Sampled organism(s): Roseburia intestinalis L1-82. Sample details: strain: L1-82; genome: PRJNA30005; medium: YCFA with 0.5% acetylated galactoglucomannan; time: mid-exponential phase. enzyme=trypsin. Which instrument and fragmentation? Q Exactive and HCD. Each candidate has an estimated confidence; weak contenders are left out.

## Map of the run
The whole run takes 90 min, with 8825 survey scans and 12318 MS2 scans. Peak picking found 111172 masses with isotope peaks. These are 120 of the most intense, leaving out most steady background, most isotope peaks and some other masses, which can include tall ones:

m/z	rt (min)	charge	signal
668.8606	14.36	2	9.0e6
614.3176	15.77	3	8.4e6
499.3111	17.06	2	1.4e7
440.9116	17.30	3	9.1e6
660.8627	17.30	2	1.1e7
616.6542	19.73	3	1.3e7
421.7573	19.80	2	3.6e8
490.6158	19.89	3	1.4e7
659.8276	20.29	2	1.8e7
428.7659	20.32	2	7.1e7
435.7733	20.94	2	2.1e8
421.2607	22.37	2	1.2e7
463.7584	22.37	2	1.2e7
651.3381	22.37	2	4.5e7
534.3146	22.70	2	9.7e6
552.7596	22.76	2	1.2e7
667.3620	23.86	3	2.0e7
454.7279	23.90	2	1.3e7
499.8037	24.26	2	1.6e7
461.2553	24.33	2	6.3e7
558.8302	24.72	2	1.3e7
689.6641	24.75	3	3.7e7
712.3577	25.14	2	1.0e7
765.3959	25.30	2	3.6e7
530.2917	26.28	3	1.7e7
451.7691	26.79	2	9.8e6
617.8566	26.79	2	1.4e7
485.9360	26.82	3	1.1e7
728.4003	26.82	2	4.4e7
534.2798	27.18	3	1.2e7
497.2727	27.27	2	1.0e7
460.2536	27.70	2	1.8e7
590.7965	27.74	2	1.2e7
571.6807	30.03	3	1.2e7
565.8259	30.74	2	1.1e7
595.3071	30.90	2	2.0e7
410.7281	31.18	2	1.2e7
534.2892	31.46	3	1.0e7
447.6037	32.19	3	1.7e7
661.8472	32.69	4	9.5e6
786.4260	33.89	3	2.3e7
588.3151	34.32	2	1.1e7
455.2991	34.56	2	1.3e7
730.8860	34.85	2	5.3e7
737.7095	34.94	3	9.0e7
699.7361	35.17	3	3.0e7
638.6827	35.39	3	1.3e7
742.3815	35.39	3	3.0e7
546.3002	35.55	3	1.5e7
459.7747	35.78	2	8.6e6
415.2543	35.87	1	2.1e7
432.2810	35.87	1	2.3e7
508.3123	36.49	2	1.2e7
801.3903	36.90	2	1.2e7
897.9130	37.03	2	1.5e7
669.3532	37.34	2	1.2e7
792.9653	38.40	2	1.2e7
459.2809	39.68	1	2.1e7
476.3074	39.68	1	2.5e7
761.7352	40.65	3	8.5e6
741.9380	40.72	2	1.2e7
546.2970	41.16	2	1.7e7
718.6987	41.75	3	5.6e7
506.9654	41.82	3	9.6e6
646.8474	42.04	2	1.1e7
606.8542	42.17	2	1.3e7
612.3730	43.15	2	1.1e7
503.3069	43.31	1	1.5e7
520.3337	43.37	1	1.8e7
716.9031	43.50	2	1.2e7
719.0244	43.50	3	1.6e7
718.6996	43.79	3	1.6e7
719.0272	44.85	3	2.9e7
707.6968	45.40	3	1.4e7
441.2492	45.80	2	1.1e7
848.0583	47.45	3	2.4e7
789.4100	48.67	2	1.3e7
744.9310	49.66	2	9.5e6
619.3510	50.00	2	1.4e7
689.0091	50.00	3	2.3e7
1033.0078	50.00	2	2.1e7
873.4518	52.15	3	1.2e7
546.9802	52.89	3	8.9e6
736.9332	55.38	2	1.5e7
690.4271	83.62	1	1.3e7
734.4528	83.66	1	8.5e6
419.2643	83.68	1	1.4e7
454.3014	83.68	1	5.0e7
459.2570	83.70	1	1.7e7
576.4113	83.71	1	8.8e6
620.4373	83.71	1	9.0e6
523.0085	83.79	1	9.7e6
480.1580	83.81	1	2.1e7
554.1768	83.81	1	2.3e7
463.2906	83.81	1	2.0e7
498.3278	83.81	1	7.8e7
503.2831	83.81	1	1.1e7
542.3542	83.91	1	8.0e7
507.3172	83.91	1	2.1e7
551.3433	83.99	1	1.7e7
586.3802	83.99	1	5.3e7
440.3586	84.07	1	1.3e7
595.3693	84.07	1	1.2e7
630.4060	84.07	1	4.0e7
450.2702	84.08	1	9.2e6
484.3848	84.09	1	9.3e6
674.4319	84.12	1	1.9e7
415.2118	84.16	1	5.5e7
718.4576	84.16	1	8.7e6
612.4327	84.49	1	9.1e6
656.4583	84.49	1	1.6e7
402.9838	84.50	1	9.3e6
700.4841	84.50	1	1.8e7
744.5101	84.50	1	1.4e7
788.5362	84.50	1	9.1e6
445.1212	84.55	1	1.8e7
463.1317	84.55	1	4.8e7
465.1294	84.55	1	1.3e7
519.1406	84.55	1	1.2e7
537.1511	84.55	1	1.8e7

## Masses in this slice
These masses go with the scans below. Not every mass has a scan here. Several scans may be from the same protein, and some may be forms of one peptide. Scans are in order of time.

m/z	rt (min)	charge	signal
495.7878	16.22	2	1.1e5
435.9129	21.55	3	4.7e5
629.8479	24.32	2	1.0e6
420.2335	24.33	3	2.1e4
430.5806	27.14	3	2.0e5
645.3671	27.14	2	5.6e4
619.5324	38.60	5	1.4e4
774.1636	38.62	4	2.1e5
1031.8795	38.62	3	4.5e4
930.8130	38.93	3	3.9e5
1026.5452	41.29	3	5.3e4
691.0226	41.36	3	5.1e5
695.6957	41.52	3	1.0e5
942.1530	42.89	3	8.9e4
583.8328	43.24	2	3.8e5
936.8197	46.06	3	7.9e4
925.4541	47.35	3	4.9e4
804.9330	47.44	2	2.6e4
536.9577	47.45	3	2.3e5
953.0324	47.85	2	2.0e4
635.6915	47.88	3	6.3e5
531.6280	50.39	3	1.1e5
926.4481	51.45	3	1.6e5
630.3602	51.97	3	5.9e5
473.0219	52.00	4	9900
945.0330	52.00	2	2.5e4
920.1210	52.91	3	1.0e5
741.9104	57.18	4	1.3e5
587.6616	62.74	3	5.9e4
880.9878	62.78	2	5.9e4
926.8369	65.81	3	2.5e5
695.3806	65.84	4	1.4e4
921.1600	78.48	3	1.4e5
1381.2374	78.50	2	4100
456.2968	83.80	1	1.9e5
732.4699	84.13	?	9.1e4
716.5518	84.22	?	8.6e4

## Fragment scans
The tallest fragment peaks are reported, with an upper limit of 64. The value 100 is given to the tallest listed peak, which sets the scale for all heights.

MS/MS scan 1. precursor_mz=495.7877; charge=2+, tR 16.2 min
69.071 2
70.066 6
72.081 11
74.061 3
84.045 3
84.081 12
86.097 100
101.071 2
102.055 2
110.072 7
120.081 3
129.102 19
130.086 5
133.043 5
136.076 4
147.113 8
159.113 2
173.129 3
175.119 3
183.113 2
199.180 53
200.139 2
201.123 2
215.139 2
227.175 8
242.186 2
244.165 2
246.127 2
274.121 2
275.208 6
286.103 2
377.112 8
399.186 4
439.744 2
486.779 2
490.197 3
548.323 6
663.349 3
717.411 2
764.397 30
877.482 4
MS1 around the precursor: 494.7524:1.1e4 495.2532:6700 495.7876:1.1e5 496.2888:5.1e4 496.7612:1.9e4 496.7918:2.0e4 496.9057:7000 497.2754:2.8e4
Best hit: LITDC[Carbamidomethyl]LKK (prob. 0.99)
Assigned peaks:
74.061	Imm-T
84.081	Imm-K-NH3
86.097	Imm-L/I
129.102	y1-H2O
130.086	y1-NH3
133.043	Imm-C(cam)
147.113	y1
199.180	a2
215.139	int. IT
227.175	b2
242.186	int. LK
246.127	int. C[Carbamidomethyl]L-CO
274.121	int. C[Carbamidomethyl]L
275.208	y2
377.112	int. TDC[Carbamidomethyl]
486.779	precursor-H2O^2+
490.197	int. ITDC[Carbamidomethyl]
548.323	y4
663.349	y5
764.397	y6
877.482	y7

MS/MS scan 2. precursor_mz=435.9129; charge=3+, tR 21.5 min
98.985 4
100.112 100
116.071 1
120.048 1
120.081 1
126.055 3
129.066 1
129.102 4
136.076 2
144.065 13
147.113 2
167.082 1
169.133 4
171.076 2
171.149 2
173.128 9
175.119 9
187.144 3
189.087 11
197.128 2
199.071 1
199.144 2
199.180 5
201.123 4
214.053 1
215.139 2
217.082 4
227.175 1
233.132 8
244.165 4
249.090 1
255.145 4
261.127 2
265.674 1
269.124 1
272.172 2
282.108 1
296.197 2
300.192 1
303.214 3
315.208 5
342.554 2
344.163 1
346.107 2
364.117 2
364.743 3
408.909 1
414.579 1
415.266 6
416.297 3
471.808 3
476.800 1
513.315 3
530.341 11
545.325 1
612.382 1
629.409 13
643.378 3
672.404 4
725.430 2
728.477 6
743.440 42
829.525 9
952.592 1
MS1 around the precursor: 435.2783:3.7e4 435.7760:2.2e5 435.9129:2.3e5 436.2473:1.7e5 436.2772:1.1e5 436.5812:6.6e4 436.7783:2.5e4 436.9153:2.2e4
Best hit: DTM[Oxidation]ITVVNLKR (prob. 0.99)
Assigned peaks:
175.119	y1
189.087	a2
199.071	b2-H2O
217.082	b2
265.674	y4^2+
300.192	int. TVV
303.214	y2
315.208	y5^2+
346.107	b3-H2O
364.117	b3
364.743	y6^2+
414.579	precursor-CH4SO^3+
415.266	y7^2+
416.297	y3
471.808	y8^2+
513.315	y4-NH3
530.341	y4
545.325	y9^2+
612.382	y5-NH3
629.409	y5
728.477	y6
829.525	y7

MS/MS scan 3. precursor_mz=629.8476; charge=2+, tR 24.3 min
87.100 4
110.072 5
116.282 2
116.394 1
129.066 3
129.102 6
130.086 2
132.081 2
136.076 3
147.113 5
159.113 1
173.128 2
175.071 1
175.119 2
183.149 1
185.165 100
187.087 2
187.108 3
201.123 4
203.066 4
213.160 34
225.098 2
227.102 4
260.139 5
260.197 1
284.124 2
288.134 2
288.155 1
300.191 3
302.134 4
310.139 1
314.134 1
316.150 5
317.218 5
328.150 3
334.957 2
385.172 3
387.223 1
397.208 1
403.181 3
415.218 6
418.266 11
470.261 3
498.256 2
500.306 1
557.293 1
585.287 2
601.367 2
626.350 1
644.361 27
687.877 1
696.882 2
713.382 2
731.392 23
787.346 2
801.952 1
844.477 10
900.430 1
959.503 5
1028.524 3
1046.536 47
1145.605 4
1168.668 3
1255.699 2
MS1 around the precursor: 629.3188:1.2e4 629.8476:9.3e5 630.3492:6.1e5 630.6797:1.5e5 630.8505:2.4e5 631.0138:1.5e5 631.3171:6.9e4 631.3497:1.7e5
Best hit: IVSDISPETGLK (prob. 0.99)
Assigned peaks:
129.102	y1-H2O
130.086	y1-NH3
147.113	y1
159.113	int. VS-CO
173.128	int. IS-CO
175.071	int. SD-CO
185.165	a2
187.108	int. VS
201.123	int. IS
203.066	int. SD
213.160	b2
227.102	int. PE
260.197	y2
284.124	int. VSD-H2O
300.191	b3
302.134	int. VSD
310.139	int. PET-H2O
314.134	int. SPE
316.150	int. SDI
317.218	y3
328.150	int. PET
385.172	int. PETG
387.223	a4
397.208	b4-H2O
403.181	int. SDIS
415.218	b4
418.266	y4
498.256	int. PETGL
626.350	y6-H2O
644.361	y6
713.382	y7-H2O
731.392	y7
844.477	y8
959.503	y9
1028.524	y10-H2O
1046.536	y10
1145.605	y11

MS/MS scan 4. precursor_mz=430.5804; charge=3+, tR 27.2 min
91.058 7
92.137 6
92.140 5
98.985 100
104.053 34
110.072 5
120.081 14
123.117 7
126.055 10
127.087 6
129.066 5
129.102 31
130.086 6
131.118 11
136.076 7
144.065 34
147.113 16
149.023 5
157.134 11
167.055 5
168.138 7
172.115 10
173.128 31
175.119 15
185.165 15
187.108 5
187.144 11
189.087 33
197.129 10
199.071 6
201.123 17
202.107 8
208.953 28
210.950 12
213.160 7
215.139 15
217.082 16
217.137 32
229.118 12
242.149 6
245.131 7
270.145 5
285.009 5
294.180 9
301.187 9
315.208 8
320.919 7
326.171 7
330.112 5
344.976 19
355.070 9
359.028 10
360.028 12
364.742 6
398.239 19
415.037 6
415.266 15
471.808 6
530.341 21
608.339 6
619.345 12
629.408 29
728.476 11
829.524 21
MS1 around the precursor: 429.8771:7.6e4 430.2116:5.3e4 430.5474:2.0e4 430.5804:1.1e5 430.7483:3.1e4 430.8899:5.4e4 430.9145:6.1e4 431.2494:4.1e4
Compared with scan 2, this peptide measures about 16.00 Da lighter. Shared peaks include scan 2's y4, y5, y5^2+, y6, y6^2+, y7, y7^2+ and y8^2+.
Best hit: DTMITVVNLKR (prob. 0.99)
Assigned peaks:
104.053	Imm-M
175.119	y1
189.087	a2
199.071	b2-H2O
217.082	b2
315.208	y5^2+
330.112	b3-H2O
364.742	y6^2+
415.266	y7^2+
471.808	y8^2+
530.341	y4
629.408	y5
728.476	y6
829.524	y7

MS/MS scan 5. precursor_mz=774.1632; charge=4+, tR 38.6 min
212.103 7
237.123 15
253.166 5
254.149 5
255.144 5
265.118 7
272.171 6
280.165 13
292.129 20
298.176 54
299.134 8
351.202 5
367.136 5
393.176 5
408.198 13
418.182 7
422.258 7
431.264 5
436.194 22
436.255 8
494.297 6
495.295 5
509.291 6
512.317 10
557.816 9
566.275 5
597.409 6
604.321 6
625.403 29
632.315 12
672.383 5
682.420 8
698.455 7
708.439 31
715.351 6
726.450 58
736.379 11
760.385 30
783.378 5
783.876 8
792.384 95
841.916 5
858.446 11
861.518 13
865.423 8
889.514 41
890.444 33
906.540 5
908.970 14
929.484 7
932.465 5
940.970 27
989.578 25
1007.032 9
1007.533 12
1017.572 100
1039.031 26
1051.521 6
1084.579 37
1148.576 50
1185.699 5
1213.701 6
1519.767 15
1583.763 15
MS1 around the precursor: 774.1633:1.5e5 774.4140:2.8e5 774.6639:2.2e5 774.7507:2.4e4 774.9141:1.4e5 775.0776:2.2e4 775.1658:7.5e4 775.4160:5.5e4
Best hit: IREILTYQPVTPVPNSHPSVEGIFM[Oxidation]PR (prob. 0.99)
Assigned peaks:
212.103	int. PN
237.123	int. TY-CO
253.166	b2-NH3
255.144	y2-NH3
265.118	int. TY
272.171	y2
280.165	int. PVT-H2O
292.129	int. YQ
298.176	int. PVT
299.134	int. PNS
393.176	int. TYQ
408.198	int. IFM[Oxidation]
436.194	int. PNSH
436.255	b7-H2O^2+
494.297	int. PVTPV
495.295	b4-NH3
509.291	b8^2+
512.317	b4
557.816	b9^2+
566.275	y4
597.409	a5
625.403	b5
632.315	int. PVPNSH
672.383	y6-CH4SO
698.455	a6
708.439	b6-H2O
726.450	b6
736.379	y6
760.385	y14-CH4SO^2+
783.378	y14-H2O^2+
783.876	y14-NH3^2+
792.384	y14^2+
841.916	y15^2+
858.446	y16-CH4SO^2+
861.518	a7
865.423	y7
889.514	b7
890.444	y16^2+
908.970	y17-CH4SO^2+
940.970	y17^2+
989.578	a8
1007.032	y19-CH4SO^2+
1007.533	y19-CH4SO^2+ iso1
1017.572	b8
1039.031	y19^2+
1051.521	y9
1084.579	y10-CH4SO
1148.576	y10
1185.699	a10
1213.701	b10
1519.767	y14-CH4SO
1583.763	y14

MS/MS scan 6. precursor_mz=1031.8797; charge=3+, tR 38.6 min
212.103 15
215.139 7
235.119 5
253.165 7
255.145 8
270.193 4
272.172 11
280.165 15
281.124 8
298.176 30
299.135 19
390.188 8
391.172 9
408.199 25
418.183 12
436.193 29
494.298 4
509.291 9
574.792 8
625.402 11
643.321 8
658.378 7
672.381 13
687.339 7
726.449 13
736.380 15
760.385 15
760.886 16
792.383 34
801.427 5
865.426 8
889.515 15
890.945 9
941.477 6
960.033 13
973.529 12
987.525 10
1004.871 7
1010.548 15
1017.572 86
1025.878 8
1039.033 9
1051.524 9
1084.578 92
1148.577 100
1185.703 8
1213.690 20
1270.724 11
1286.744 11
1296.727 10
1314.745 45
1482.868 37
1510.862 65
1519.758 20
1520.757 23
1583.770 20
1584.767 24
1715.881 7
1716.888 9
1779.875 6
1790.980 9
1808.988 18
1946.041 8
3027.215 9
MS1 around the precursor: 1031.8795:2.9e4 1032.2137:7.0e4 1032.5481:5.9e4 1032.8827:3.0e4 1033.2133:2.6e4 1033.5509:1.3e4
The same neutral mass as scan 5, in a different charge state and at about the same time. Shared peaks include scan 5's y2, y6, y7, y9, y10, y14, y14^2+ and y19^2+.
Best hit: IREILTYQPVTPVPNSHPSVEGIFM[Oxidation]PR (prob. 0.99)
Assigned peaks:
212.103	int. PN
215.139	int. LT
235.119	int. HP
253.165	b2-NH3
255.145	y2-NH3
270.193	b2
272.172	y2
280.165	int. PVT-H2O
281.124	int. PNS-H2O
298.176	int. PVT
299.135	int. PNS
436.193	int. PNSH
494.298	int. PVTPV
509.291	b8^2+
574.792	y10^2+
625.402	b5
643.321	y11^2+
672.381	y6-CH4SO
726.449	b6
736.380	y6
760.385	y14-CH4SO^2+
760.886	y14-CH4SO^2+ iso1
792.383	y14^2+
801.427	y7-CH4SO
865.426	y7
889.515	b7
973.529	b17^2+
987.525	y9-CH4SO
1010.548	precursor-CH4SO^3+
1017.572	b8
1025.878	precursor-H2O^3+
1039.033	y19^2+
1051.524	y9
1084.578	y10-CH4SO
1148.577	y10
1185.703	a10
1213.690	b10
1286.744	a11
1296.727	b11-H2O
1314.745	b11
1482.868	a13
1510.862	b13
1519.758	y14-CH4SO
1520.757	y14-CH4SO iso1
1583.770	y14
1584.767	y14 iso1
1715.881	y16-CH4SO
1716.888	y16-CH4SO iso1
1779.875	y16
1790.980	b16-H2O
1808.988	b16
1946.041	b17

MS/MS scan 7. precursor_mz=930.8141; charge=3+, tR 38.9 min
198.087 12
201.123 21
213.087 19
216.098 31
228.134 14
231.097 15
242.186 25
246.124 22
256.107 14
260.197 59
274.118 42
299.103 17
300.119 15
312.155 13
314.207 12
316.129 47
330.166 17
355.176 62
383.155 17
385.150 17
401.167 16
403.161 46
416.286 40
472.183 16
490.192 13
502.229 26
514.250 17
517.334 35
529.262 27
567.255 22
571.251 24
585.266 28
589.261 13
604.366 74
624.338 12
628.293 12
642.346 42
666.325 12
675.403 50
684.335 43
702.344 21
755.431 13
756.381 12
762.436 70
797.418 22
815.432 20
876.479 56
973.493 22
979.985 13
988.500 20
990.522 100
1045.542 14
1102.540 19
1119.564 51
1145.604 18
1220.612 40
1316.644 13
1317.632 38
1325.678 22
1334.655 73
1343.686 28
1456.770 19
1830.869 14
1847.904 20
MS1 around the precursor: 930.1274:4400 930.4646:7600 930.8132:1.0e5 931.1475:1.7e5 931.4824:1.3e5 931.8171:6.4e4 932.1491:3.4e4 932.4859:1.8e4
Best hit: VSWESIIKPDSTINTENNSASTGVIK (prob. 0.99)
Assigned peaks:
198.087	int. NT-H2O
201.123	int. SI
213.087	int. PD
216.098	int. NT
228.134	int. IN
231.097	int. TE
242.186	y2-H2O
246.124	int. SW-CO
256.107	int. SW-H2O
260.197	y2
274.118	int. SW
300.119	int. PDS
312.155	int. ESI-H2O
314.207	int. SII
316.129	int. WE
330.166	int. ESI
355.176	b3-H2O
385.150	int. SWE-H2O
401.167	int. PDST
403.161	int. SWE
416.286	y4
490.192	int. SWES
502.229	b4
514.250	int. PDSTI
517.334	y5
571.251	b5-H2O
589.261	b5
604.366	y6
628.293	int. PDSTIN
675.403	y7
684.335	b6-H2O
702.344	b6
762.436	y8
797.418	b7-H2O
815.432	b7
876.479	y9
973.493	y10-NH3
979.985	y19-NH3^2+
988.500	y19^2+
990.522	y10
1102.540	y11-NH3
1119.564	y11
1220.612	y12
1316.644	y13-H2O
1317.632	y13-NH3
1325.678	b12-H2O
1334.655	y13
1343.686	b12
1456.770	b13
1830.869	y18-NH3
1847.904	y18

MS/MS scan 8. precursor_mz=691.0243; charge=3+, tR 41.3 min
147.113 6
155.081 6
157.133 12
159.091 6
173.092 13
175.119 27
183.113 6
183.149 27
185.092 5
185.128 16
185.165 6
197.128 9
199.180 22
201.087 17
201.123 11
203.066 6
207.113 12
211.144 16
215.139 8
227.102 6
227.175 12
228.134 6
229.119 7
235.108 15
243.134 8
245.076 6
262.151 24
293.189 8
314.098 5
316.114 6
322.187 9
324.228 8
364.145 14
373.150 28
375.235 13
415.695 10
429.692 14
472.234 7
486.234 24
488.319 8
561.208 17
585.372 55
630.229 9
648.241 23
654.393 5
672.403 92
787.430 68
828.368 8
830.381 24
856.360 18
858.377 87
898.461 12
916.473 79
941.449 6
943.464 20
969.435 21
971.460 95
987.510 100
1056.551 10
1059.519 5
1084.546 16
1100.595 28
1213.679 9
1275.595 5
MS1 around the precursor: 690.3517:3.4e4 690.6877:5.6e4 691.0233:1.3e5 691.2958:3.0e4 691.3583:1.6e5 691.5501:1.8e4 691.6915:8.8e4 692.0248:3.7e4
Best hit: ERC[Carbamidomethyl]DSPILIAEDSPLLSR (prob. 0.99)
Assigned peaks:
157.133	int. IA-CO
173.092	int. AE-CO
175.119	y1
183.113	int. LS-H2O
183.149	int. PI-CO
185.092	int. SP
185.128	int. IA
199.180	int. IL-CO
201.087	int. AE
201.123	int. LS
203.066	int. DS
211.144	int. PI
227.175	int. IL
245.076	int. ED
262.151	y2
293.189	y5^2+
316.114	b5-NH3^2+
324.228	int. PIL
364.145	b6-H2O^2+
373.150	b6^2+
375.235	y3
429.692	b7^2+
486.234	b8^2+
488.319	y4
561.208	b4
585.372	y5
630.229	b5-H2O
648.241	b5
654.393	y6-H2O
672.403	y6
787.430	y7
830.381	a7
858.377	b7
898.461	y8-H2O
916.473	y8
943.464	a8
971.460	b8
987.510	y9
1056.551	a9
1084.546	b9
1100.595	y10
1213.679	y11

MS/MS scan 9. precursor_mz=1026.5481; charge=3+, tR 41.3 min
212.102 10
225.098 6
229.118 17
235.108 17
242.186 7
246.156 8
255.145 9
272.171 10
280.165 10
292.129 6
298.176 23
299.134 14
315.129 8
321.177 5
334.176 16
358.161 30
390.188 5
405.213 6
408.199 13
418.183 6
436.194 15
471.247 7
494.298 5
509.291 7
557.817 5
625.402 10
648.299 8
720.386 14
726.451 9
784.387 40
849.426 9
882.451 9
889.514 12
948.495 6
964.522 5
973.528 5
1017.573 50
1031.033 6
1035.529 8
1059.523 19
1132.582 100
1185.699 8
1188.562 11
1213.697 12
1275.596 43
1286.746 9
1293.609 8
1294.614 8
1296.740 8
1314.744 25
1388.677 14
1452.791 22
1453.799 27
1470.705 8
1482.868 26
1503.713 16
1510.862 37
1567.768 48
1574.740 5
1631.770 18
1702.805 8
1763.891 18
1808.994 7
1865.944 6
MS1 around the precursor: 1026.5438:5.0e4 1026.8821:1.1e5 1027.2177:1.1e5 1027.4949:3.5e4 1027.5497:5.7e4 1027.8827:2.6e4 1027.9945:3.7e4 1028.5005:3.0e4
Compared with scan 6, the neutral mass is about 15.99 Da lighter. Recurring here: scan 6's b8, b8^2+, b10, b11, b13, b16, b17^2+ and y2. Shifted by that mass: that scan's y6 to 720.386, y7 to 849.426, y9 to 1035.529, y10 to 1132.582, y14 to 1567.768.
Best hit: IREILTYQPVTPVPNSHPSVEGIFMPR (prob. 0.99)
Assigned peaks:
212.102	int. PN
225.098	int. SH
229.118	int. VE
255.145	y2-NH3
272.171	y2
280.165	int. PVT-H2O
292.129	int. YQ
298.176	int. PVT
299.134	int. PNS
436.194	int. PNSH
494.298	int. PVTPV
509.291	b8^2+
557.817	b9^2+
625.402	b5
720.386	y6
726.451	b6
784.387	y14^2+
849.426	y7
882.451	y16^2+
889.514	b7
948.495	y8
964.522	b17-H2O^2+
973.528	b17^2+
1017.573	b8
1031.033	y19^2+
1035.529	y9
1132.582	y10
1185.699	a10
1213.697	b10
1286.746	a11
1296.740	b11-H2O
1314.744	b11
1470.705	y13
1482.868	a13
1510.862	b13
1567.768	y14
1763.891	y16
1808.994	b16

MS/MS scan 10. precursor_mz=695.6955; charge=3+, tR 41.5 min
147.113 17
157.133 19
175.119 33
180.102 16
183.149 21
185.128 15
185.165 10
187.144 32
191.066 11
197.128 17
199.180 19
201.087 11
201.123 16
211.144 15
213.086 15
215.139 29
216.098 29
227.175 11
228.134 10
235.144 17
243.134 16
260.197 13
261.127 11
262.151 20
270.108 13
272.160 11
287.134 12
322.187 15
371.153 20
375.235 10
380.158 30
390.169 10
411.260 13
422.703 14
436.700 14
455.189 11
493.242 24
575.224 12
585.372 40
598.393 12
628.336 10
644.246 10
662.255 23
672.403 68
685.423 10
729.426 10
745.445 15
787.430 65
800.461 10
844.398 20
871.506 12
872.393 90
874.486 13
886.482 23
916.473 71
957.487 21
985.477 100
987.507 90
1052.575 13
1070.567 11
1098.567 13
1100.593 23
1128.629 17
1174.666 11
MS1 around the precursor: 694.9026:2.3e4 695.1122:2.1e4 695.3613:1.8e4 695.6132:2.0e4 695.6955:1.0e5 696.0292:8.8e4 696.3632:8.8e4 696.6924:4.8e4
Best hit: ERC[Carbamidomethyl]D[Methyl]SPILIAEDSPLLSR (prob. 0.40); alternatively ER[Methyl]C[Carbamidomethyl]DSPILIAEDSPLLSR (prob. 0.30); alternatively E[Methyl]RC[Carbamidomethyl]DSPILIAEDSPLLSR (prob. 0.20)
Assigned peaks, assuming the first:
157.133	int. IA-CO
175.119	y1
183.149	int. PI-CO
185.128	int. IA
199.180	int. IL-CO
201.087	int. AE
201.123	int. LS
211.144	int. PI
227.175	int. IL
262.151	y2
371.153	b6-H2O^2+
375.235	y3
380.158	b6^2+
411.260	int. SPIL
436.700	b7^2+
493.242	b8^2+
575.224	b4
585.372	y5
644.246	b5-H2O
662.255	b5
672.403	y6
787.430	y7
844.398	a7
872.393	b7
916.473	y8
957.487	a8
985.477	b8
987.507	y9
1070.567	a9
1098.567	b9
1100.593	y10

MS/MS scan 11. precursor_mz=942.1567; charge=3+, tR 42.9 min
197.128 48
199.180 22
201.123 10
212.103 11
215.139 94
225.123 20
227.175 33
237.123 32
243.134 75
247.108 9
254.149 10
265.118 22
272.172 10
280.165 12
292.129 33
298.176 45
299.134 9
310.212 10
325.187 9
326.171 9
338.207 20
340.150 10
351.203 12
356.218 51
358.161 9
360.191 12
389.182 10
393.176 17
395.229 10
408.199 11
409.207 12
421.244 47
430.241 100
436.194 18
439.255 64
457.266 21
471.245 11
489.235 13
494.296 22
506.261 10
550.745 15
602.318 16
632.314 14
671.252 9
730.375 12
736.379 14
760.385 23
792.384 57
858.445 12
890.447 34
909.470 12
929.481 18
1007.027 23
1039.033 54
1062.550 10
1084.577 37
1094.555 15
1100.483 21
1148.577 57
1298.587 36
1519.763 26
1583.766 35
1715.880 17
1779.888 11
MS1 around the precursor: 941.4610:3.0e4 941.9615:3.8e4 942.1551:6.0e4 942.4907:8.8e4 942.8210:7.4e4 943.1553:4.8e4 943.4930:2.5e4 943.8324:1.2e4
Relative to scan 6, this peptide measures about 269.17 Da lighter. Recurring here: that scan's y2, y6, y10, y14, y14^2+, y16 and y19^2+.
Best hit: EILTYQPVTPVPNSHPSVEGIFM[Oxidation]PR (prob. 0.90)
Assigned peaks:
197.128	int. PV
199.180	int. IL-CO
201.123	int. VT
212.103	int. PN
215.139	a2
225.123	b2-H2O
227.175	int. IL
237.123	int. TY-CO
243.134	b2
247.108	int. TY-H2O
265.118	int. TY
272.172	y2
280.165	int. PVT-H2O
292.129	int. YQ
298.176	int. PVT
299.134	int. PNS
325.187	int. QPV
338.207	b3-H2O
356.218	b3
389.182	int. YQP
393.176	int. TYQ
395.229	int. PVTP
408.199	int. IFM[Oxidation]
436.194	int. PNSH
439.255	b4-H2O
457.266	b4
494.296	int. PVTPV
506.261	int. LTYQ
602.318	b5-H2O
632.314	int. PVPNSH
730.375	b6-H2O
736.379	y6
760.385	y14-CH4SO^2+
792.384	y14^2+
858.445	y16-CH4SO^2+
890.447	y16^2+
1007.027	y19-CH4SO^2+
1039.033	y19^2+
1084.577	y10-CH4SO
1094.555	y20-NH3^2+
1148.577	y10
1519.763	y14-CH4SO
1583.766	y14
1715.880	y16-CH4SO
1779.888	y16

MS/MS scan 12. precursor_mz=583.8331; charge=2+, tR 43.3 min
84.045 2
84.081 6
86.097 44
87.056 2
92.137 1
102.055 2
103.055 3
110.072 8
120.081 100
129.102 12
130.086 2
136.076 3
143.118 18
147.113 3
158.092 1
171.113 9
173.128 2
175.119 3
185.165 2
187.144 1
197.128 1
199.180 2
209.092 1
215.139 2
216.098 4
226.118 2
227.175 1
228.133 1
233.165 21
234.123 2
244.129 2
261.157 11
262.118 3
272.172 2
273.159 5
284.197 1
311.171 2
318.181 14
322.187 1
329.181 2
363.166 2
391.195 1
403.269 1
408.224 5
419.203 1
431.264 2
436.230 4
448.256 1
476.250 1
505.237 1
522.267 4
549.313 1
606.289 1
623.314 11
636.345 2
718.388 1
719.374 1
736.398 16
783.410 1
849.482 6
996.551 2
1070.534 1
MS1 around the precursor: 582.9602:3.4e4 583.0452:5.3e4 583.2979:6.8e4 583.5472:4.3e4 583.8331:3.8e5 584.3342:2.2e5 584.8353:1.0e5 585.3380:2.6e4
Best hit: GLFIITNFNK (prob. 0.99)
Assigned peaks:
84.081	Imm-K-NH3
86.097	Imm-L/I
87.056	Imm-N
120.081	Imm-F
129.102	y1-H2O
130.086	y1-NH3
143.118	a2
147.113	y1
171.113	b2
187.144	int. IT-CO
197.128	int. IT-H2O
199.180	int. II-CO
215.139	int. IT
216.098	int. TN
227.175	int. II
234.123	int. NF-CO
244.129	y2-NH3
261.157	y2
262.118	int. NF
311.171	int. ITN-H2O
318.181	b3
329.181	int. ITN
363.166	int. TNF
391.195	y3-NH3
403.269	a4
408.224	y3
431.264	b4
476.250	int. ITNF
505.237	y4-NH3
522.267	y4
606.289	y5-NH3
623.314	y5
718.388	y6-H2O
719.374	y6-NH3
736.398	y6
849.482	y7
996.551	y8

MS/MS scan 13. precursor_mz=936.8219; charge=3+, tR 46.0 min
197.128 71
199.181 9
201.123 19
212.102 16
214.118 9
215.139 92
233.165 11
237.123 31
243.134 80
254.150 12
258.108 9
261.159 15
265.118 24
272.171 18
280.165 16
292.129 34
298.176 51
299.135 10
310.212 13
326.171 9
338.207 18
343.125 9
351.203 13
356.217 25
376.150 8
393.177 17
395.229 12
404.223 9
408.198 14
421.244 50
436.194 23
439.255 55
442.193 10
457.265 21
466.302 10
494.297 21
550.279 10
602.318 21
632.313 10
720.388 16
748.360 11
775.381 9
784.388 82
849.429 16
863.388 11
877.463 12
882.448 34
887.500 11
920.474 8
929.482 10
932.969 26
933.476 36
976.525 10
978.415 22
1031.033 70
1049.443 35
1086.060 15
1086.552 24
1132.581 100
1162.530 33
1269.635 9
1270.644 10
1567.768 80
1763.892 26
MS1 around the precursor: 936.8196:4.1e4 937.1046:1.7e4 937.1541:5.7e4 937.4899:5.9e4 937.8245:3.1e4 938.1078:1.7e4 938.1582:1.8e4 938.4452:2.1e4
Against scan 11, this peptide measures about 16.00 Da lighter. The peaks in common include that scan's b2, b3, b4 and y2. Shifted by that mass, divided by the ion's charge: that scan's y6 to 720.388, y10 to 1132.581, y14 to 1567.768, y14^2+ to 784.388, y16 to 1763.892.
Best hit: EILTYQPVTPVPNSHPSVEGIFMPR (prob. 0.99)
Assigned peaks:
197.128	int. PV
201.123	int. VT
212.102	int. PN
215.139	a2
233.165	int. IF-CO
237.123	int. TY-CO
243.134	b2
261.159	int. IF
265.118	int. TY
272.171	y2
280.165	int. PVT-H2O
292.129	int. YQ
298.176	int. PVT
299.135	int. PNS
338.207	b3-H2O
356.217	b3
393.177	int. TYQ
395.229	int. PVTP
436.194	int. PNSH
439.255	b4-H2O
457.265	b4
494.297	int. PVTPV
550.279	y4
602.318	b5-H2O
632.313	int. PVPNSH
720.388	y6
775.381	y14-H2O^2+
784.388	y14^2+
849.429	y7
882.448	y16^2+
932.969	y17^2+
933.476	y17^2+ iso1
1031.033	y19^2+
1086.060	y20-H2O^2+
1086.552	y20-NH3^2+
1132.581	y10
1269.635	y11
1270.644	y11 iso1
1567.768	y14
1763.892	y16

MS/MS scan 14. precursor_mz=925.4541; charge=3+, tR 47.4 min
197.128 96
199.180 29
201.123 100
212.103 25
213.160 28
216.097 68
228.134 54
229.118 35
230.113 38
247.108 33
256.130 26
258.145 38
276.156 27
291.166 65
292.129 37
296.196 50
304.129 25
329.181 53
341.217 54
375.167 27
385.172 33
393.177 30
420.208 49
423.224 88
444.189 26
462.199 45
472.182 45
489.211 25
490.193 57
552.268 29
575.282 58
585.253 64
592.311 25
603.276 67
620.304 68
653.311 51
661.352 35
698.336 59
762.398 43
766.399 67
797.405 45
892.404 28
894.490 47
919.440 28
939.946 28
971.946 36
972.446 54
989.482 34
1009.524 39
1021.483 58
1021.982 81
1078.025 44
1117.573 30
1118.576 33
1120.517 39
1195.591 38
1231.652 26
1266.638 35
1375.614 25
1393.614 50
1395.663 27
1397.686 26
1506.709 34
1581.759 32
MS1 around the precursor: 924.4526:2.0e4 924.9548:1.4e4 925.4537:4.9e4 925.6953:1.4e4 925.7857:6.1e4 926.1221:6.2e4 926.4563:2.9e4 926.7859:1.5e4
Best hit: AGYTNLIVTM[Oxidation]NGQEAWDKLTEFEK (prob. 0.99)
Assigned peaks:
258.145	y2-H2O
276.156	y2
292.129	b3
329.181	int. TNL
341.217	int. NLI
375.167	b4-H2O
393.177	b4
423.224	y3
462.199	int. VTM[Oxidation]N
489.211	b5-H2O
490.193	b5-NH3
552.268	y4
592.311	a6
603.276	b6-NH3
620.304	b6
653.311	y5
698.336	y11^2+
766.399	y6
894.490	y7
919.440	precursor-H2O^3+
939.946	y16-CH4SO^2+
971.946	y16^2+
972.446	y16^2+ iso1
989.482	y17-CH4SO^2+
1009.524	y8
1021.483	y17^2+
1021.982	y17^2+ iso1
1078.025	y18^2+
1195.591	y9
1266.638	y10
1395.663	y11
1506.709	y12-NH3

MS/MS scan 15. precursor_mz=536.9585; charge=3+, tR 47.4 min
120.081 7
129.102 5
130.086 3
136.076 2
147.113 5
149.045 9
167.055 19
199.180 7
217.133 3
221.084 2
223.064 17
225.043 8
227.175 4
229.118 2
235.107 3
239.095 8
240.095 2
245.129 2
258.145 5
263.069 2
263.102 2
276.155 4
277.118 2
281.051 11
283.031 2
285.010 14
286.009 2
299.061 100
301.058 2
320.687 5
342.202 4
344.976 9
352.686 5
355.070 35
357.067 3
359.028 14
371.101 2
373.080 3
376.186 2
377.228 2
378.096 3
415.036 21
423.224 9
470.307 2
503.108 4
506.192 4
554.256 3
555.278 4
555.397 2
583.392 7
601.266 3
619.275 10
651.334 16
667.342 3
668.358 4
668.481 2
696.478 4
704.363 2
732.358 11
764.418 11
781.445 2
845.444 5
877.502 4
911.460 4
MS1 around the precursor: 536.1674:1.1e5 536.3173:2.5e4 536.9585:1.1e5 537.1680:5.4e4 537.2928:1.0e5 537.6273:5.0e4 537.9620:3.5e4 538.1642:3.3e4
Best hit: M[Oxidation]DDKLIIILDFEK (prob. 0.99)
Assigned peaks:
120.081	Imm-F
129.102	y1-H2O
130.086	y1-NH3
147.113	y1
258.145	y2-H2O
263.069	b2
276.155	y2
342.202	int. ILD
376.186	int. LDF
378.096	b3
423.224	y3
506.192	b4
555.278	b5-CH4SO
601.266	b5-H2O
619.275	b5
651.334	y5
668.358	b6-CH4SO
704.363	a6
732.358	b6
764.418	y6
781.445	b7-CH4SO
845.444	b7
877.502	y7
Probably mixed in: RITVIIPFLYESR [z=3] - b4 470.307, y4 554.256, b5 583.392, y5 667.342, b6 696.478, y7 911.460

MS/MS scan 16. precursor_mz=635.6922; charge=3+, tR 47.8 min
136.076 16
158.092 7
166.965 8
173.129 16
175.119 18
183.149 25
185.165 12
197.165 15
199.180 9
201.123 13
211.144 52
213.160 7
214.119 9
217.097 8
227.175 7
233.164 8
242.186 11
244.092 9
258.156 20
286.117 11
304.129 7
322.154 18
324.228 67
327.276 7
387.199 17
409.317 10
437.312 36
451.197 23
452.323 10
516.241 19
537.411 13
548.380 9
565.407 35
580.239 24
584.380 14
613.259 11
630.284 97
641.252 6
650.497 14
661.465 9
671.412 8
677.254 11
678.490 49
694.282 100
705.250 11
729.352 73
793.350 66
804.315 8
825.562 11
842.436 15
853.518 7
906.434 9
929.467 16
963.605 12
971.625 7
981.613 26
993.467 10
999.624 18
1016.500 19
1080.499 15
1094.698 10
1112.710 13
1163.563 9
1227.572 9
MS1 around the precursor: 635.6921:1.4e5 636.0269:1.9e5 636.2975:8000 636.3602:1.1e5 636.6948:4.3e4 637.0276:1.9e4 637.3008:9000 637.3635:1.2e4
Best hit: KIPLIIFSSLVNEEM[Oxidation]R (prob. 0.99)
Assigned peaks:
158.092	y1-NH3
173.129	int. SL-CO
175.119	y1
183.149	int. IP-CO
185.165	int. LV-CO
199.180	int. LI-CO
201.123	int. SL
211.144	int. IP
213.160	int. LV
214.119	int. VN
217.097	y3-H2O^2+
227.175	int. LI
242.186	b2
244.092	int. NE
258.156	y2-CH4SO
322.154	y2
324.228	int. IPL
387.199	y3-CH4SO
437.312	int. IPLI
451.197	y3
452.323	b4
516.241	y4-CH4SO
537.411	a5
548.380	b5-NH3
565.407	b5
580.239	y4
584.380	int. PLIIF
630.284	y5-CH4SO
650.497	a6
661.465	b6-NH3
671.412	int. PLIIFS
677.254	y5-NH3
678.490	b6
694.282	y5
729.352	y6-CH4SO
793.350	y6
825.562	b7
842.436	y7-CH4SO
906.434	y7
929.467	y8-CH4SO
971.625	a9
981.613	b9-H2O
993.467	y8
999.624	b9
1016.500	y9-CH4SO
1080.499	y9
1094.698	b10-H2O
1112.710	b10
1163.563	y10-CH4SO
1227.572	y10

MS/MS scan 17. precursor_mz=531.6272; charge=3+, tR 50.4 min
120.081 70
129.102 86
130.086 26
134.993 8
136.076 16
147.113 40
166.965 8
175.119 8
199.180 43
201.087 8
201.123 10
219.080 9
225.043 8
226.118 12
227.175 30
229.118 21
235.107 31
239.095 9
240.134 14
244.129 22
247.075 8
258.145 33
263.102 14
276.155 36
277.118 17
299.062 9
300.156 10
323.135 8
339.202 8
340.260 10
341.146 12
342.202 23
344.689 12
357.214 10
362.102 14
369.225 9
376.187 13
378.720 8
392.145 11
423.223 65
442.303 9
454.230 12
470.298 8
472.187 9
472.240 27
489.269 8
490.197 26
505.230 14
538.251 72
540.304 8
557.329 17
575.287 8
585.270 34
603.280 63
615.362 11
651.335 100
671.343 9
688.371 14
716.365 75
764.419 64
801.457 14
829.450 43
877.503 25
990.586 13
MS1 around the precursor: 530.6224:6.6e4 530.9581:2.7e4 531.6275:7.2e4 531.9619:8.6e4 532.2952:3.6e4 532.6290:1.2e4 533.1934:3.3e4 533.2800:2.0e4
Relative to scan 15, the neutral mass is about 15.99 Da lighter. Recurring here: scan 15's y1, y2, y3, y5, y6 and y7. Shifted by that mass: that scan's b2 to 247.075, b3 to 362.102, b4 to 490.197, b5 to 603.280, b6 to 716.365.
Best hit: MDDKLIIILDFEK (prob. 0.99)
Assigned peaks:
120.081	Imm-F
129.102	y1-H2O
130.086	y1-NH3
147.113	y1
199.180	int. LI-CO
201.123	int. LD-CO
219.080	a2
227.175	int. LI
229.118	int. LD
235.107	int. DF-CO
244.129	int. DK
247.075	b2
258.145	y2-H2O
263.102	int. DF
276.155	y2
277.118	int. FE
340.260	int. LII
342.202	int. ILD
357.214	int. DKL
362.102	b3
376.187	int. LDF
392.145	int. DFE
423.223	y3
470.298	int. DKLI
472.187	b4-H2O
472.240	int. DDKL
489.269	int. ILDF
490.197	b4
505.230	int. LDFE
538.251	y4
575.287	a5
585.270	b5-H2O
603.280	b5
651.335	y5
688.371	a6
716.365	b6
764.419	y6
801.457	a7
829.450	b7
877.503	y7
990.586	y8

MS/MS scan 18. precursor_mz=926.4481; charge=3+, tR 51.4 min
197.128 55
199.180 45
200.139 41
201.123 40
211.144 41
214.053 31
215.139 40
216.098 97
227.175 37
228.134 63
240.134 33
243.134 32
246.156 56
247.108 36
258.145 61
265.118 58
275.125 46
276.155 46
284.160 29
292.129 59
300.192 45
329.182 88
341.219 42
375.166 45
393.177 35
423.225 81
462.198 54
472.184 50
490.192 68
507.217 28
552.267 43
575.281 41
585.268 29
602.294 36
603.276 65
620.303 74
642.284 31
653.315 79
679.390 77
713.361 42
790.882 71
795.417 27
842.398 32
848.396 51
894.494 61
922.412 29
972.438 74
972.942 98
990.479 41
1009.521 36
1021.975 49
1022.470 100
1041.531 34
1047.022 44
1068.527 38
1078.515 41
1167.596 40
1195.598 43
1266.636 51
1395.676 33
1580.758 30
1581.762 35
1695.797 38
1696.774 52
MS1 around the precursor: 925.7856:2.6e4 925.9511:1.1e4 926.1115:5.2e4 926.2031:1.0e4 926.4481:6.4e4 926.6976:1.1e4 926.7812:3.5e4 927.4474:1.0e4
Best hit: AGYTNLIVTM[Oxidation]N[Deamidated]GQEAWDKLTEFEK via the M+2 peak (prob. 0.90)
Assigned peaks:
197.128	int. LT-H2O
199.180	int. LI-CO
200.139	int. NL-CO
201.123	int. VT
215.139	int. LT
216.098	int. TN
227.175	int. LI
228.134	int. NL
247.108	int. YT-H2O
258.145	y2-H2O
265.118	int. YT
276.155	y2
292.129	b3
329.182	int. TNL
341.219	int. NLI
375.166	b4-H2O
393.177	b4
423.225	y3
490.192	b5-NH3
507.217	b5
552.267	y4
602.294	b6-H2O
603.276	b6-NH3
620.303	b6
653.315	y5
790.882	y13^2+
848.396	y14^2+
894.494	y7
972.438	y16^2+
972.942	y16^2+ iso1
1009.521	y8
1021.975	y17^2+
1022.470	y17^2+ iso1
1078.515	y18^2+
1195.598	y9
1266.636	y10
1395.676	y11
1695.797	y14

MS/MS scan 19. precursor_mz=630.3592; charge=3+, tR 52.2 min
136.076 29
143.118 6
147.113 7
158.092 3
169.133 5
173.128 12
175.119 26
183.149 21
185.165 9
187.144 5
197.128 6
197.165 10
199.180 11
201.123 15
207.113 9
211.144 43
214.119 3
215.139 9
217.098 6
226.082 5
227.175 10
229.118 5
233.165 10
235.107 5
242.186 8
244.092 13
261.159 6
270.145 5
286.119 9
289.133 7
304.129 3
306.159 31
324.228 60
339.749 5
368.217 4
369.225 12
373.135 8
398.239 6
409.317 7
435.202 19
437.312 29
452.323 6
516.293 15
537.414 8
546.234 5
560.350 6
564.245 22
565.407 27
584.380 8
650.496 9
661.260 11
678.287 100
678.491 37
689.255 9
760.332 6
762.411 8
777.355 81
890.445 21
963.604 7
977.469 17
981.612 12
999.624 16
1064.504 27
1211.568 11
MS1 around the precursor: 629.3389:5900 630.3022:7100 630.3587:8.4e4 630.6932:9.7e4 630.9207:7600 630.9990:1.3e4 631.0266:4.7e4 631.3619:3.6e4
Compared with scan 16, this peptide measures about 16.00 Da lighter. Recurring here: scan 16's b2, b4, b5, b6, b9 and y1. Moved by the same mass: that scan's y2 to 306.159, y3 to 435.202, y4 to 564.245, y5 to 678.287, y6 to 777.355.
Best hit: KIPLIIFSSLVNEEMR (prob. 0.99)
Assigned peaks:
158.092	y1-NH3
173.128	int. SL-CO
175.119	y1
183.149	int. IP-CO
199.180	int. LI-CO
201.123	int. SL
207.113	int. FS-CO
211.144	int. IP
214.119	int. VN
217.098	int. FS-H2O
226.082	int. NE-H2O
227.175	int. LI
233.165	int. IF-CO
235.107	int. FS
242.186	b2
244.092	int. NE
261.159	int. IF
289.133	y2-NH3
306.159	y2
324.228	int. IPL
339.749	b6^2+
373.135	int. NEE
435.202	y3
437.312	int. IPLI
452.323	b4
537.414	a5
546.234	y4-H2O
564.245	y4
565.407	b5
584.380	int. PLIIF
650.496	a6
661.260	y5-NH3
678.287	y5
678.491	b6
760.332	y6-NH3
777.355	y6
890.445	y7
977.469	y8
981.612	b9-H2O
999.624	b9
1064.504	y9
1211.568	y10

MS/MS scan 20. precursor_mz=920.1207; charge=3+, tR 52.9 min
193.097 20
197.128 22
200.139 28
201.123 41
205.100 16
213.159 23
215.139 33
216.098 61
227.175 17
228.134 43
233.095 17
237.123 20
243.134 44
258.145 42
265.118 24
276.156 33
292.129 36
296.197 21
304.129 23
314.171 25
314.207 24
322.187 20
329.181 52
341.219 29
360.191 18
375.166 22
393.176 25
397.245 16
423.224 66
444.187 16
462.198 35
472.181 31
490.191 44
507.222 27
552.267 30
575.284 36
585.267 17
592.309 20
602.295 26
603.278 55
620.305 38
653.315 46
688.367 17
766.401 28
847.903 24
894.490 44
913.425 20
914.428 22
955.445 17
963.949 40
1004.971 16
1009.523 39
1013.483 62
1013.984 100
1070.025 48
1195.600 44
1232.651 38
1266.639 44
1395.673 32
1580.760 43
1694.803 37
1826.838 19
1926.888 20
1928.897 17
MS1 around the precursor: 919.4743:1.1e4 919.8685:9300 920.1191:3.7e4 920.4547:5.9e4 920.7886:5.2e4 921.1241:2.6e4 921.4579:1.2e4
Compared with scan 14, the neutral mass is about 16.00 Da lighter. Shared peaks include that scan's y4, y5, y6, y7, y8, y9, y10 and y11. Shifted by that mass, divided by the ion's charge: scan 14's y16^2+ to 963.949, y17^2+ to 1013.483, y18^2+ to 1070.025.
Best hit: AGYTNLIVTMNGQEAWDKLTEFEK (prob. 0.99)
Assigned peaks:
197.128	int. LT-H2O
200.139	int. NL-CO
201.123	int. VT
205.100	int. TM-CO
213.159	int. IV
215.139	int. LT
216.098	int. TN
227.175	int. LI
228.134	int. NL
233.095	int. TM
237.123	int. YT-CO
258.145	y2-H2O
265.118	int. YT
276.156	y2
292.129	b3
296.197	int. IVT-H2O
314.207	int. IVT
329.181	int. TNL
341.219	int. NLI
375.166	b4-H2O
393.176	b4
423.224	y3
490.191	b5-NH3
507.222	b5
552.267	y4
592.309	a6
602.295	b6-H2O
603.278	b6-NH3
620.305	b6
653.315	y5
766.401	y6
847.903	y14^2+
894.490	y7
913.425	y15^2+
955.445	y16-NH3^2+
963.949	y16^2+
1004.971	y17-NH3^2+
1009.523	y8
1013.483	y17^2+
1013.984	y17^2+ iso1
1070.025	y18^2+
1195.600	y9
1266.639	y10
1395.673	y11
1580.760	y13
1694.803	y14
1926.888	y16

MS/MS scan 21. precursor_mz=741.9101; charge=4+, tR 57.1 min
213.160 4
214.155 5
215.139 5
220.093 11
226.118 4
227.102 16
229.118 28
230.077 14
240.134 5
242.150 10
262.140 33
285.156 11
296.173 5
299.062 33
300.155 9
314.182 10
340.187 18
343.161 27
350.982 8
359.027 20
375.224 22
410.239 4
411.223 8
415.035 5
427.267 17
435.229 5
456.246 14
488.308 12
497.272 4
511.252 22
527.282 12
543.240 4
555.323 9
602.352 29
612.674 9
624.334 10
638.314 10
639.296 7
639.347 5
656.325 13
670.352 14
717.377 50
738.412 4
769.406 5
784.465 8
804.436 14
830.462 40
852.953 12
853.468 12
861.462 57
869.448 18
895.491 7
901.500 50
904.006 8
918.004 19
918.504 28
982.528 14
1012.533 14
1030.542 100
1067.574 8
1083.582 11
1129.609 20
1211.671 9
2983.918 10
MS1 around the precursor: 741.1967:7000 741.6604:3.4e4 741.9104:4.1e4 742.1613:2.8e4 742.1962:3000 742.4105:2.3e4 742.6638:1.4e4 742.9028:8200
Best hit: GKQLGADAQLTKPEIGNLVEAIDNLIDK via the M+1 peak (prob. 0.99)
Assigned peaks:
213.160	int. LV
214.155	int. QL-CO
215.139	int. LT
227.102	int. PE
229.118	int. VE
230.077	int. DN
242.150	int. QL
262.140	y2
285.156	int. IGN
296.173	b3-H2O
300.155	int. EIG
314.182	b3
340.187	int. PEI
343.161	int. IDN
375.224	y3
410.239	b4-NH3
427.267	b4
435.229	b9^2+
456.246	int. TKPE
488.308	y4
511.252	int. PEIGN
555.323	b6
602.352	y5
624.334	int. PEIGNL
670.352	b7
717.377	y6
804.436	b16^2+
830.462	y7
852.953	b17-NH3^2+
861.462	b17^2+
869.448	b9
901.500	y8
918.004	b18^2+
918.504	b18^2+ iso1
982.528	b10
1012.533	y9-H2O
1030.542	y9
1067.574	b21^2+
1083.582	b11
1129.609	y10
1211.671	b12

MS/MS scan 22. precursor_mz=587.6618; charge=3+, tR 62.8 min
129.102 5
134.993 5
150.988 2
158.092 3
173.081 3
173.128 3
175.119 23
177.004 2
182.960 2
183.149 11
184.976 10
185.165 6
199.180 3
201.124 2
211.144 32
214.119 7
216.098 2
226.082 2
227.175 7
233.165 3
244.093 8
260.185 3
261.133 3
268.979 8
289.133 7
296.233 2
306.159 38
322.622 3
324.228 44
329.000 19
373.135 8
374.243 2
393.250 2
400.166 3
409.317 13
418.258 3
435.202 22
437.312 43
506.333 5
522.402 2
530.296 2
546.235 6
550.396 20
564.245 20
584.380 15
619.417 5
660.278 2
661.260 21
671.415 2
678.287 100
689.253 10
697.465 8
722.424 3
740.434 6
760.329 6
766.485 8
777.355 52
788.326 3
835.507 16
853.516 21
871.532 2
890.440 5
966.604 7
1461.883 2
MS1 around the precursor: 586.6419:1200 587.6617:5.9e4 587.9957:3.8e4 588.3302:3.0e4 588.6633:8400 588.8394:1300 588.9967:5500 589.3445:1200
Relative to scan 19, this peptide measures about 128.09 Da lighter. The peaks in common include that scan's y1, y2, y3, y4, y5, y6 and y7. Moved by the same mass: that scan's b4 to 324.228 (b3 here), b5 to 437.312 (b4 here), b6 to 550.396 (b5 here), b9 to 871.532 (b8 here).
Best hit: IPLIIFSSLVNEEMR (prob. 0.99)
Assigned peaks:
158.092	y1-NH3
173.128	int. SL-CO
175.119	y1
183.149	a2
199.180	int. LI-CO
201.124	int. SL
211.144	b2
214.119	int. VN
216.098	int. NE-CO
226.082	int. NE-H2O
227.175	int. LI
244.093	int. NE
289.133	y2-NH3
296.233	a3
306.159	y2
324.228	b3
373.135	int. NEE
374.243	int. IIF
409.317	a4
435.202	y3
437.312	b4
522.402	a5
546.235	y4-H2O
550.396	b5
564.245	y4
584.380	int. PLIIF
660.278	y5-H2O
661.260	y5-NH3
671.415	int. PLIIFS
678.287	y5
697.465	b6
760.329	y6-NH3
766.485	b7-H2O
777.355	y6
853.516	b8-H2O
871.532	b8
890.440	y7
966.604	b9-H2O

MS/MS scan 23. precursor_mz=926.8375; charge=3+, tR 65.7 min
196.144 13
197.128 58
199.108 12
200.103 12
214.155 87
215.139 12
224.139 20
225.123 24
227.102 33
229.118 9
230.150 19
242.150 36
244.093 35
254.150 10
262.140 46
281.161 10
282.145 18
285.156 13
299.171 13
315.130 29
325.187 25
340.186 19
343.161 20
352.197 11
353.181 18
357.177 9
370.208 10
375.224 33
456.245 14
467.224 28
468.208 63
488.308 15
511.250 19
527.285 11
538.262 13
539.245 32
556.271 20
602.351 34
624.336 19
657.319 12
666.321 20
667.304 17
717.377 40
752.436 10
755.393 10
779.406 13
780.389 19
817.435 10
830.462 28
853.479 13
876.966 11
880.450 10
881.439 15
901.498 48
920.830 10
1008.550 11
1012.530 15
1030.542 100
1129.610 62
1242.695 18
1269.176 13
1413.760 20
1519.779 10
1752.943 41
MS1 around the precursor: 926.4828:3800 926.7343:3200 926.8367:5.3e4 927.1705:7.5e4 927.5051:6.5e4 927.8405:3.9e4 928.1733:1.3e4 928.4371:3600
Best hit: QLGADAQLTKPEIGNLVEAIDNLIDK (prob. 0.99)
Assigned peaks:
197.128	int. LT-H2O
199.108	int. PE-CO
200.103	int. AQ
214.155	a2
215.139	int. LT
224.139	b2-H2O
225.123	b2-NH3
227.102	int. PE
229.118	int. VE
230.150	int. TK
242.150	b2
244.093	int. GAD
262.140	y2
281.161	b3-H2O
282.145	b3-NH3
285.156	int. IGN
299.171	b3
315.130	int. DAQ
340.186	int. PEI
343.161	int. IDN
352.197	b4-H2O
353.181	b4-NH3
357.177	int. LGAD
370.208	b4
375.224	y3
456.245	int. TKPE
467.224	b5-H2O
468.208	b5-NH3
488.308	y4
511.250	int. PEIGN
538.262	b6-H2O
539.245	b6-NH3
556.271	b6
602.351	y5
624.336	int. PEIGNL
666.321	b7-H2O
667.304	b7-NH3
717.377	y6
779.406	b8-H2O
780.389	b8-NH3
830.462	y7
876.966	y16^2+
880.450	b9-H2O
881.439	b9-NH3
901.498	y8
920.830	precursor-H2O^3+
1008.550	b10-H2O
1012.530	y9-H2O
1030.542	y9
1129.610	y10
1242.695	y11
1269.176	y24^2+
1413.760	y13
1519.779	b15-NH3
1752.943	y16

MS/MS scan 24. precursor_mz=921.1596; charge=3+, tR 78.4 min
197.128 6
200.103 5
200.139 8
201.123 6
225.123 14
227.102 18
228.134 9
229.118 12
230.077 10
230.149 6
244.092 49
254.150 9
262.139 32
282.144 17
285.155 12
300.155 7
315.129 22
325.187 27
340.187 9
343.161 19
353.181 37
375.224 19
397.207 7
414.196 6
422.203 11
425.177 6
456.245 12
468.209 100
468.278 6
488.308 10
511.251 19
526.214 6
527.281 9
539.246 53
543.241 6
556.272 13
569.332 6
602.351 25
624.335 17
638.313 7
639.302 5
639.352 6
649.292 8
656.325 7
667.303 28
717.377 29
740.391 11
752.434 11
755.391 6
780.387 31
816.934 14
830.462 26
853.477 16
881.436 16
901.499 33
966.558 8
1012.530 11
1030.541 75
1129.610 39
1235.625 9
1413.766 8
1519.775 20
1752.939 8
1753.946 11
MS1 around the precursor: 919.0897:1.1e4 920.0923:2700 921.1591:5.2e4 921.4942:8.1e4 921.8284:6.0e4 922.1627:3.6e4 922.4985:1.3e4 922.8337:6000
Compared with scan 23, this peptide measures about 17.03 Da lighter. Shared peaks include scan 23's y5, y6, y7, y8, y9, y10, y13 and y16. Moved by the same mass: scan 23's b2 to 225.123, b3 to 282.144, b4 to 353.181, b6 to 539.246.
Best hit: [Gln->pyro-Glu]-QLGADAQLTKPEIGNLVEAIDNLIDK (prob. 0.99)
Assigned peaks:
197.128	a2
200.103	int. AQ
200.139	int. NL-CO
201.123	int. VE-CO
225.123	b2
227.102	int. PE
228.134	int. NL
229.118	int. VE
230.077	int. DN
230.149	int. TK
244.092	int. GAD
254.150	a3
262.139	y2
282.144	b3
285.155	int. IGN
300.155	int. EIG
315.129	int. DAQ
325.187	a4
340.187	int. PEI
343.161	int. IDN
353.181	b4
375.224	y3
397.207	int. PEIG
414.196	int. EIGN
456.245	int. TKPE
468.209	b5
468.278	int. KPEI
488.308	y4
511.251	a6
539.246	b6
602.351	y5
624.335	int. PEIGNL
649.292	b7-H2O
667.303	b7
717.377	y6
780.387	b8
816.934	b16^2+
830.462	y7
881.436	b9
901.499	y8
1012.530	y9-H2O
1030.541	y9
1129.610	y10
1235.625	b12
1413.766	y13
1519.775	b15
1752.939	y16
1753.946	y16 iso1

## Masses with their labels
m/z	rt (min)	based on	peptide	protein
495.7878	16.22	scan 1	LITDC[Carbamidomethyl]LKK	cheV
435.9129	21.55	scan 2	DTM[Oxidation]ITVVNLKR	cheV
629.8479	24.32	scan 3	IVSDISPETGLK	cheV
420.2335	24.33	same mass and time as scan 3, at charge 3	IVSDISPETGLK	cheV
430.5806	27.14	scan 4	DTMITVVNLKR	cheV
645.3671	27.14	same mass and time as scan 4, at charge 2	DTMITVVNLKR	cheV
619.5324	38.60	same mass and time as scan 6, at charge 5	IREILTYQPVTPVPNSHPSVEGIFM[Oxidation]PR	cheV
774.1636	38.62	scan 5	IREILTYQPVTPVPNSHPSVEGIFM[Oxidation]PR	cheV
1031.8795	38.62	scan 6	IREILTYQPVTPVPNSHPSVEGIFM[Oxidation]PR	cheV
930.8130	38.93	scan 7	VSWESIIKPDSTINTENNSASTGVIK	cheV
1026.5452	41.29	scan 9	IREILTYQPVTPVPNSHPSVEGIFMPR	cheV
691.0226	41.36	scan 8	ERC[Carbamidomethyl]DSPILIAEDSPLLSR	cheV
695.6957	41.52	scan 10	ERC[Carbamidomethyl]D[Methyl]SPILIAEDSPLLSR (site uncertain)	cheV
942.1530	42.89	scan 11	EILTYQPVTPVPNSHPSVEGIFM[Oxidation]PR	cheV
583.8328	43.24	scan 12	GLFIITNFNK	cheV
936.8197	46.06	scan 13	EILTYQPVTPVPNSHPSVEGIFMPR	cheV
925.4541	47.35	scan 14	AGYTNLIVTM[Oxidation]NGQEAWDKLTEFEK	cheV
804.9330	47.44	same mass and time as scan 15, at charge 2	M[Oxidation]DDKLIIILDFEK	cheV
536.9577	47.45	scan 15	M[Oxidation]DDKLIIILDFEK	cheV
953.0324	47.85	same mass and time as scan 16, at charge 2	KIPLIIFSSLVNEEM[Oxidation]R	cheV
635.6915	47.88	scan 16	KIPLIIFSSLVNEEM[Oxidation]R	cheV
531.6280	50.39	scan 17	MDDKLIIILDFEK	cheV
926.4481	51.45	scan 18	AGYTNLIVTM[Oxidation]N[Deamidated]GQEAWDKLTEFEK via the M+2 peak	cheV
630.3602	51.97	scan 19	KIPLIIFSSLVNEEMR	cheV
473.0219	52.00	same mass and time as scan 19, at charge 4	KIPLIIFSSLVNEEMR	cheV
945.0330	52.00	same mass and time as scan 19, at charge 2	KIPLIIFSSLVNEEMR	cheV
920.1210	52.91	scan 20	AGYTNLIVTMNGQEAWDKLTEFEK	cheV
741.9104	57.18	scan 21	GKQLGADAQLTKPEIGNLVEAIDNLIDK via the M+1 peak	cheV
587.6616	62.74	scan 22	IPLIIFSSLVNEEMR	cheV
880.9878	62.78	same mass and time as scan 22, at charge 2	IPLIIFSSLVNEEMR	cheV
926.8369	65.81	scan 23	QLGADAQLTKPEIGNLVEAIDNLIDK	cheV
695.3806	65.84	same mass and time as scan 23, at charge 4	QLGADAQLTKPEIGNLVEAIDNLIDK	cheV
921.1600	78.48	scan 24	[Gln->pyro-Glu]-QLGADAQLTKPEIGNLVEAIDNLIDK	cheV
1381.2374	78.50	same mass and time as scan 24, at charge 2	[Gln->pyro-Glu]-QLGADAQLTKPEIGNLVEAIDNLIDK	cheV
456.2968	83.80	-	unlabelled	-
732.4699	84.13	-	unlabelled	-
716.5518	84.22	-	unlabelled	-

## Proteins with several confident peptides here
- Scans 1, 2, 3, 4, 5, 6, 7, 8, 9, 10, 11, 12, 13, 14, 15, 16, 17, 18, 19, 20, 21, 22, 23 and 24: 14 peptides of Stage 0 sporulation protein A homolog (cheV, C7G6V9). These scans cover residues 33-70, 82-91, 107-157, 168-217, 254-269 and 272-299 of its 302 residues.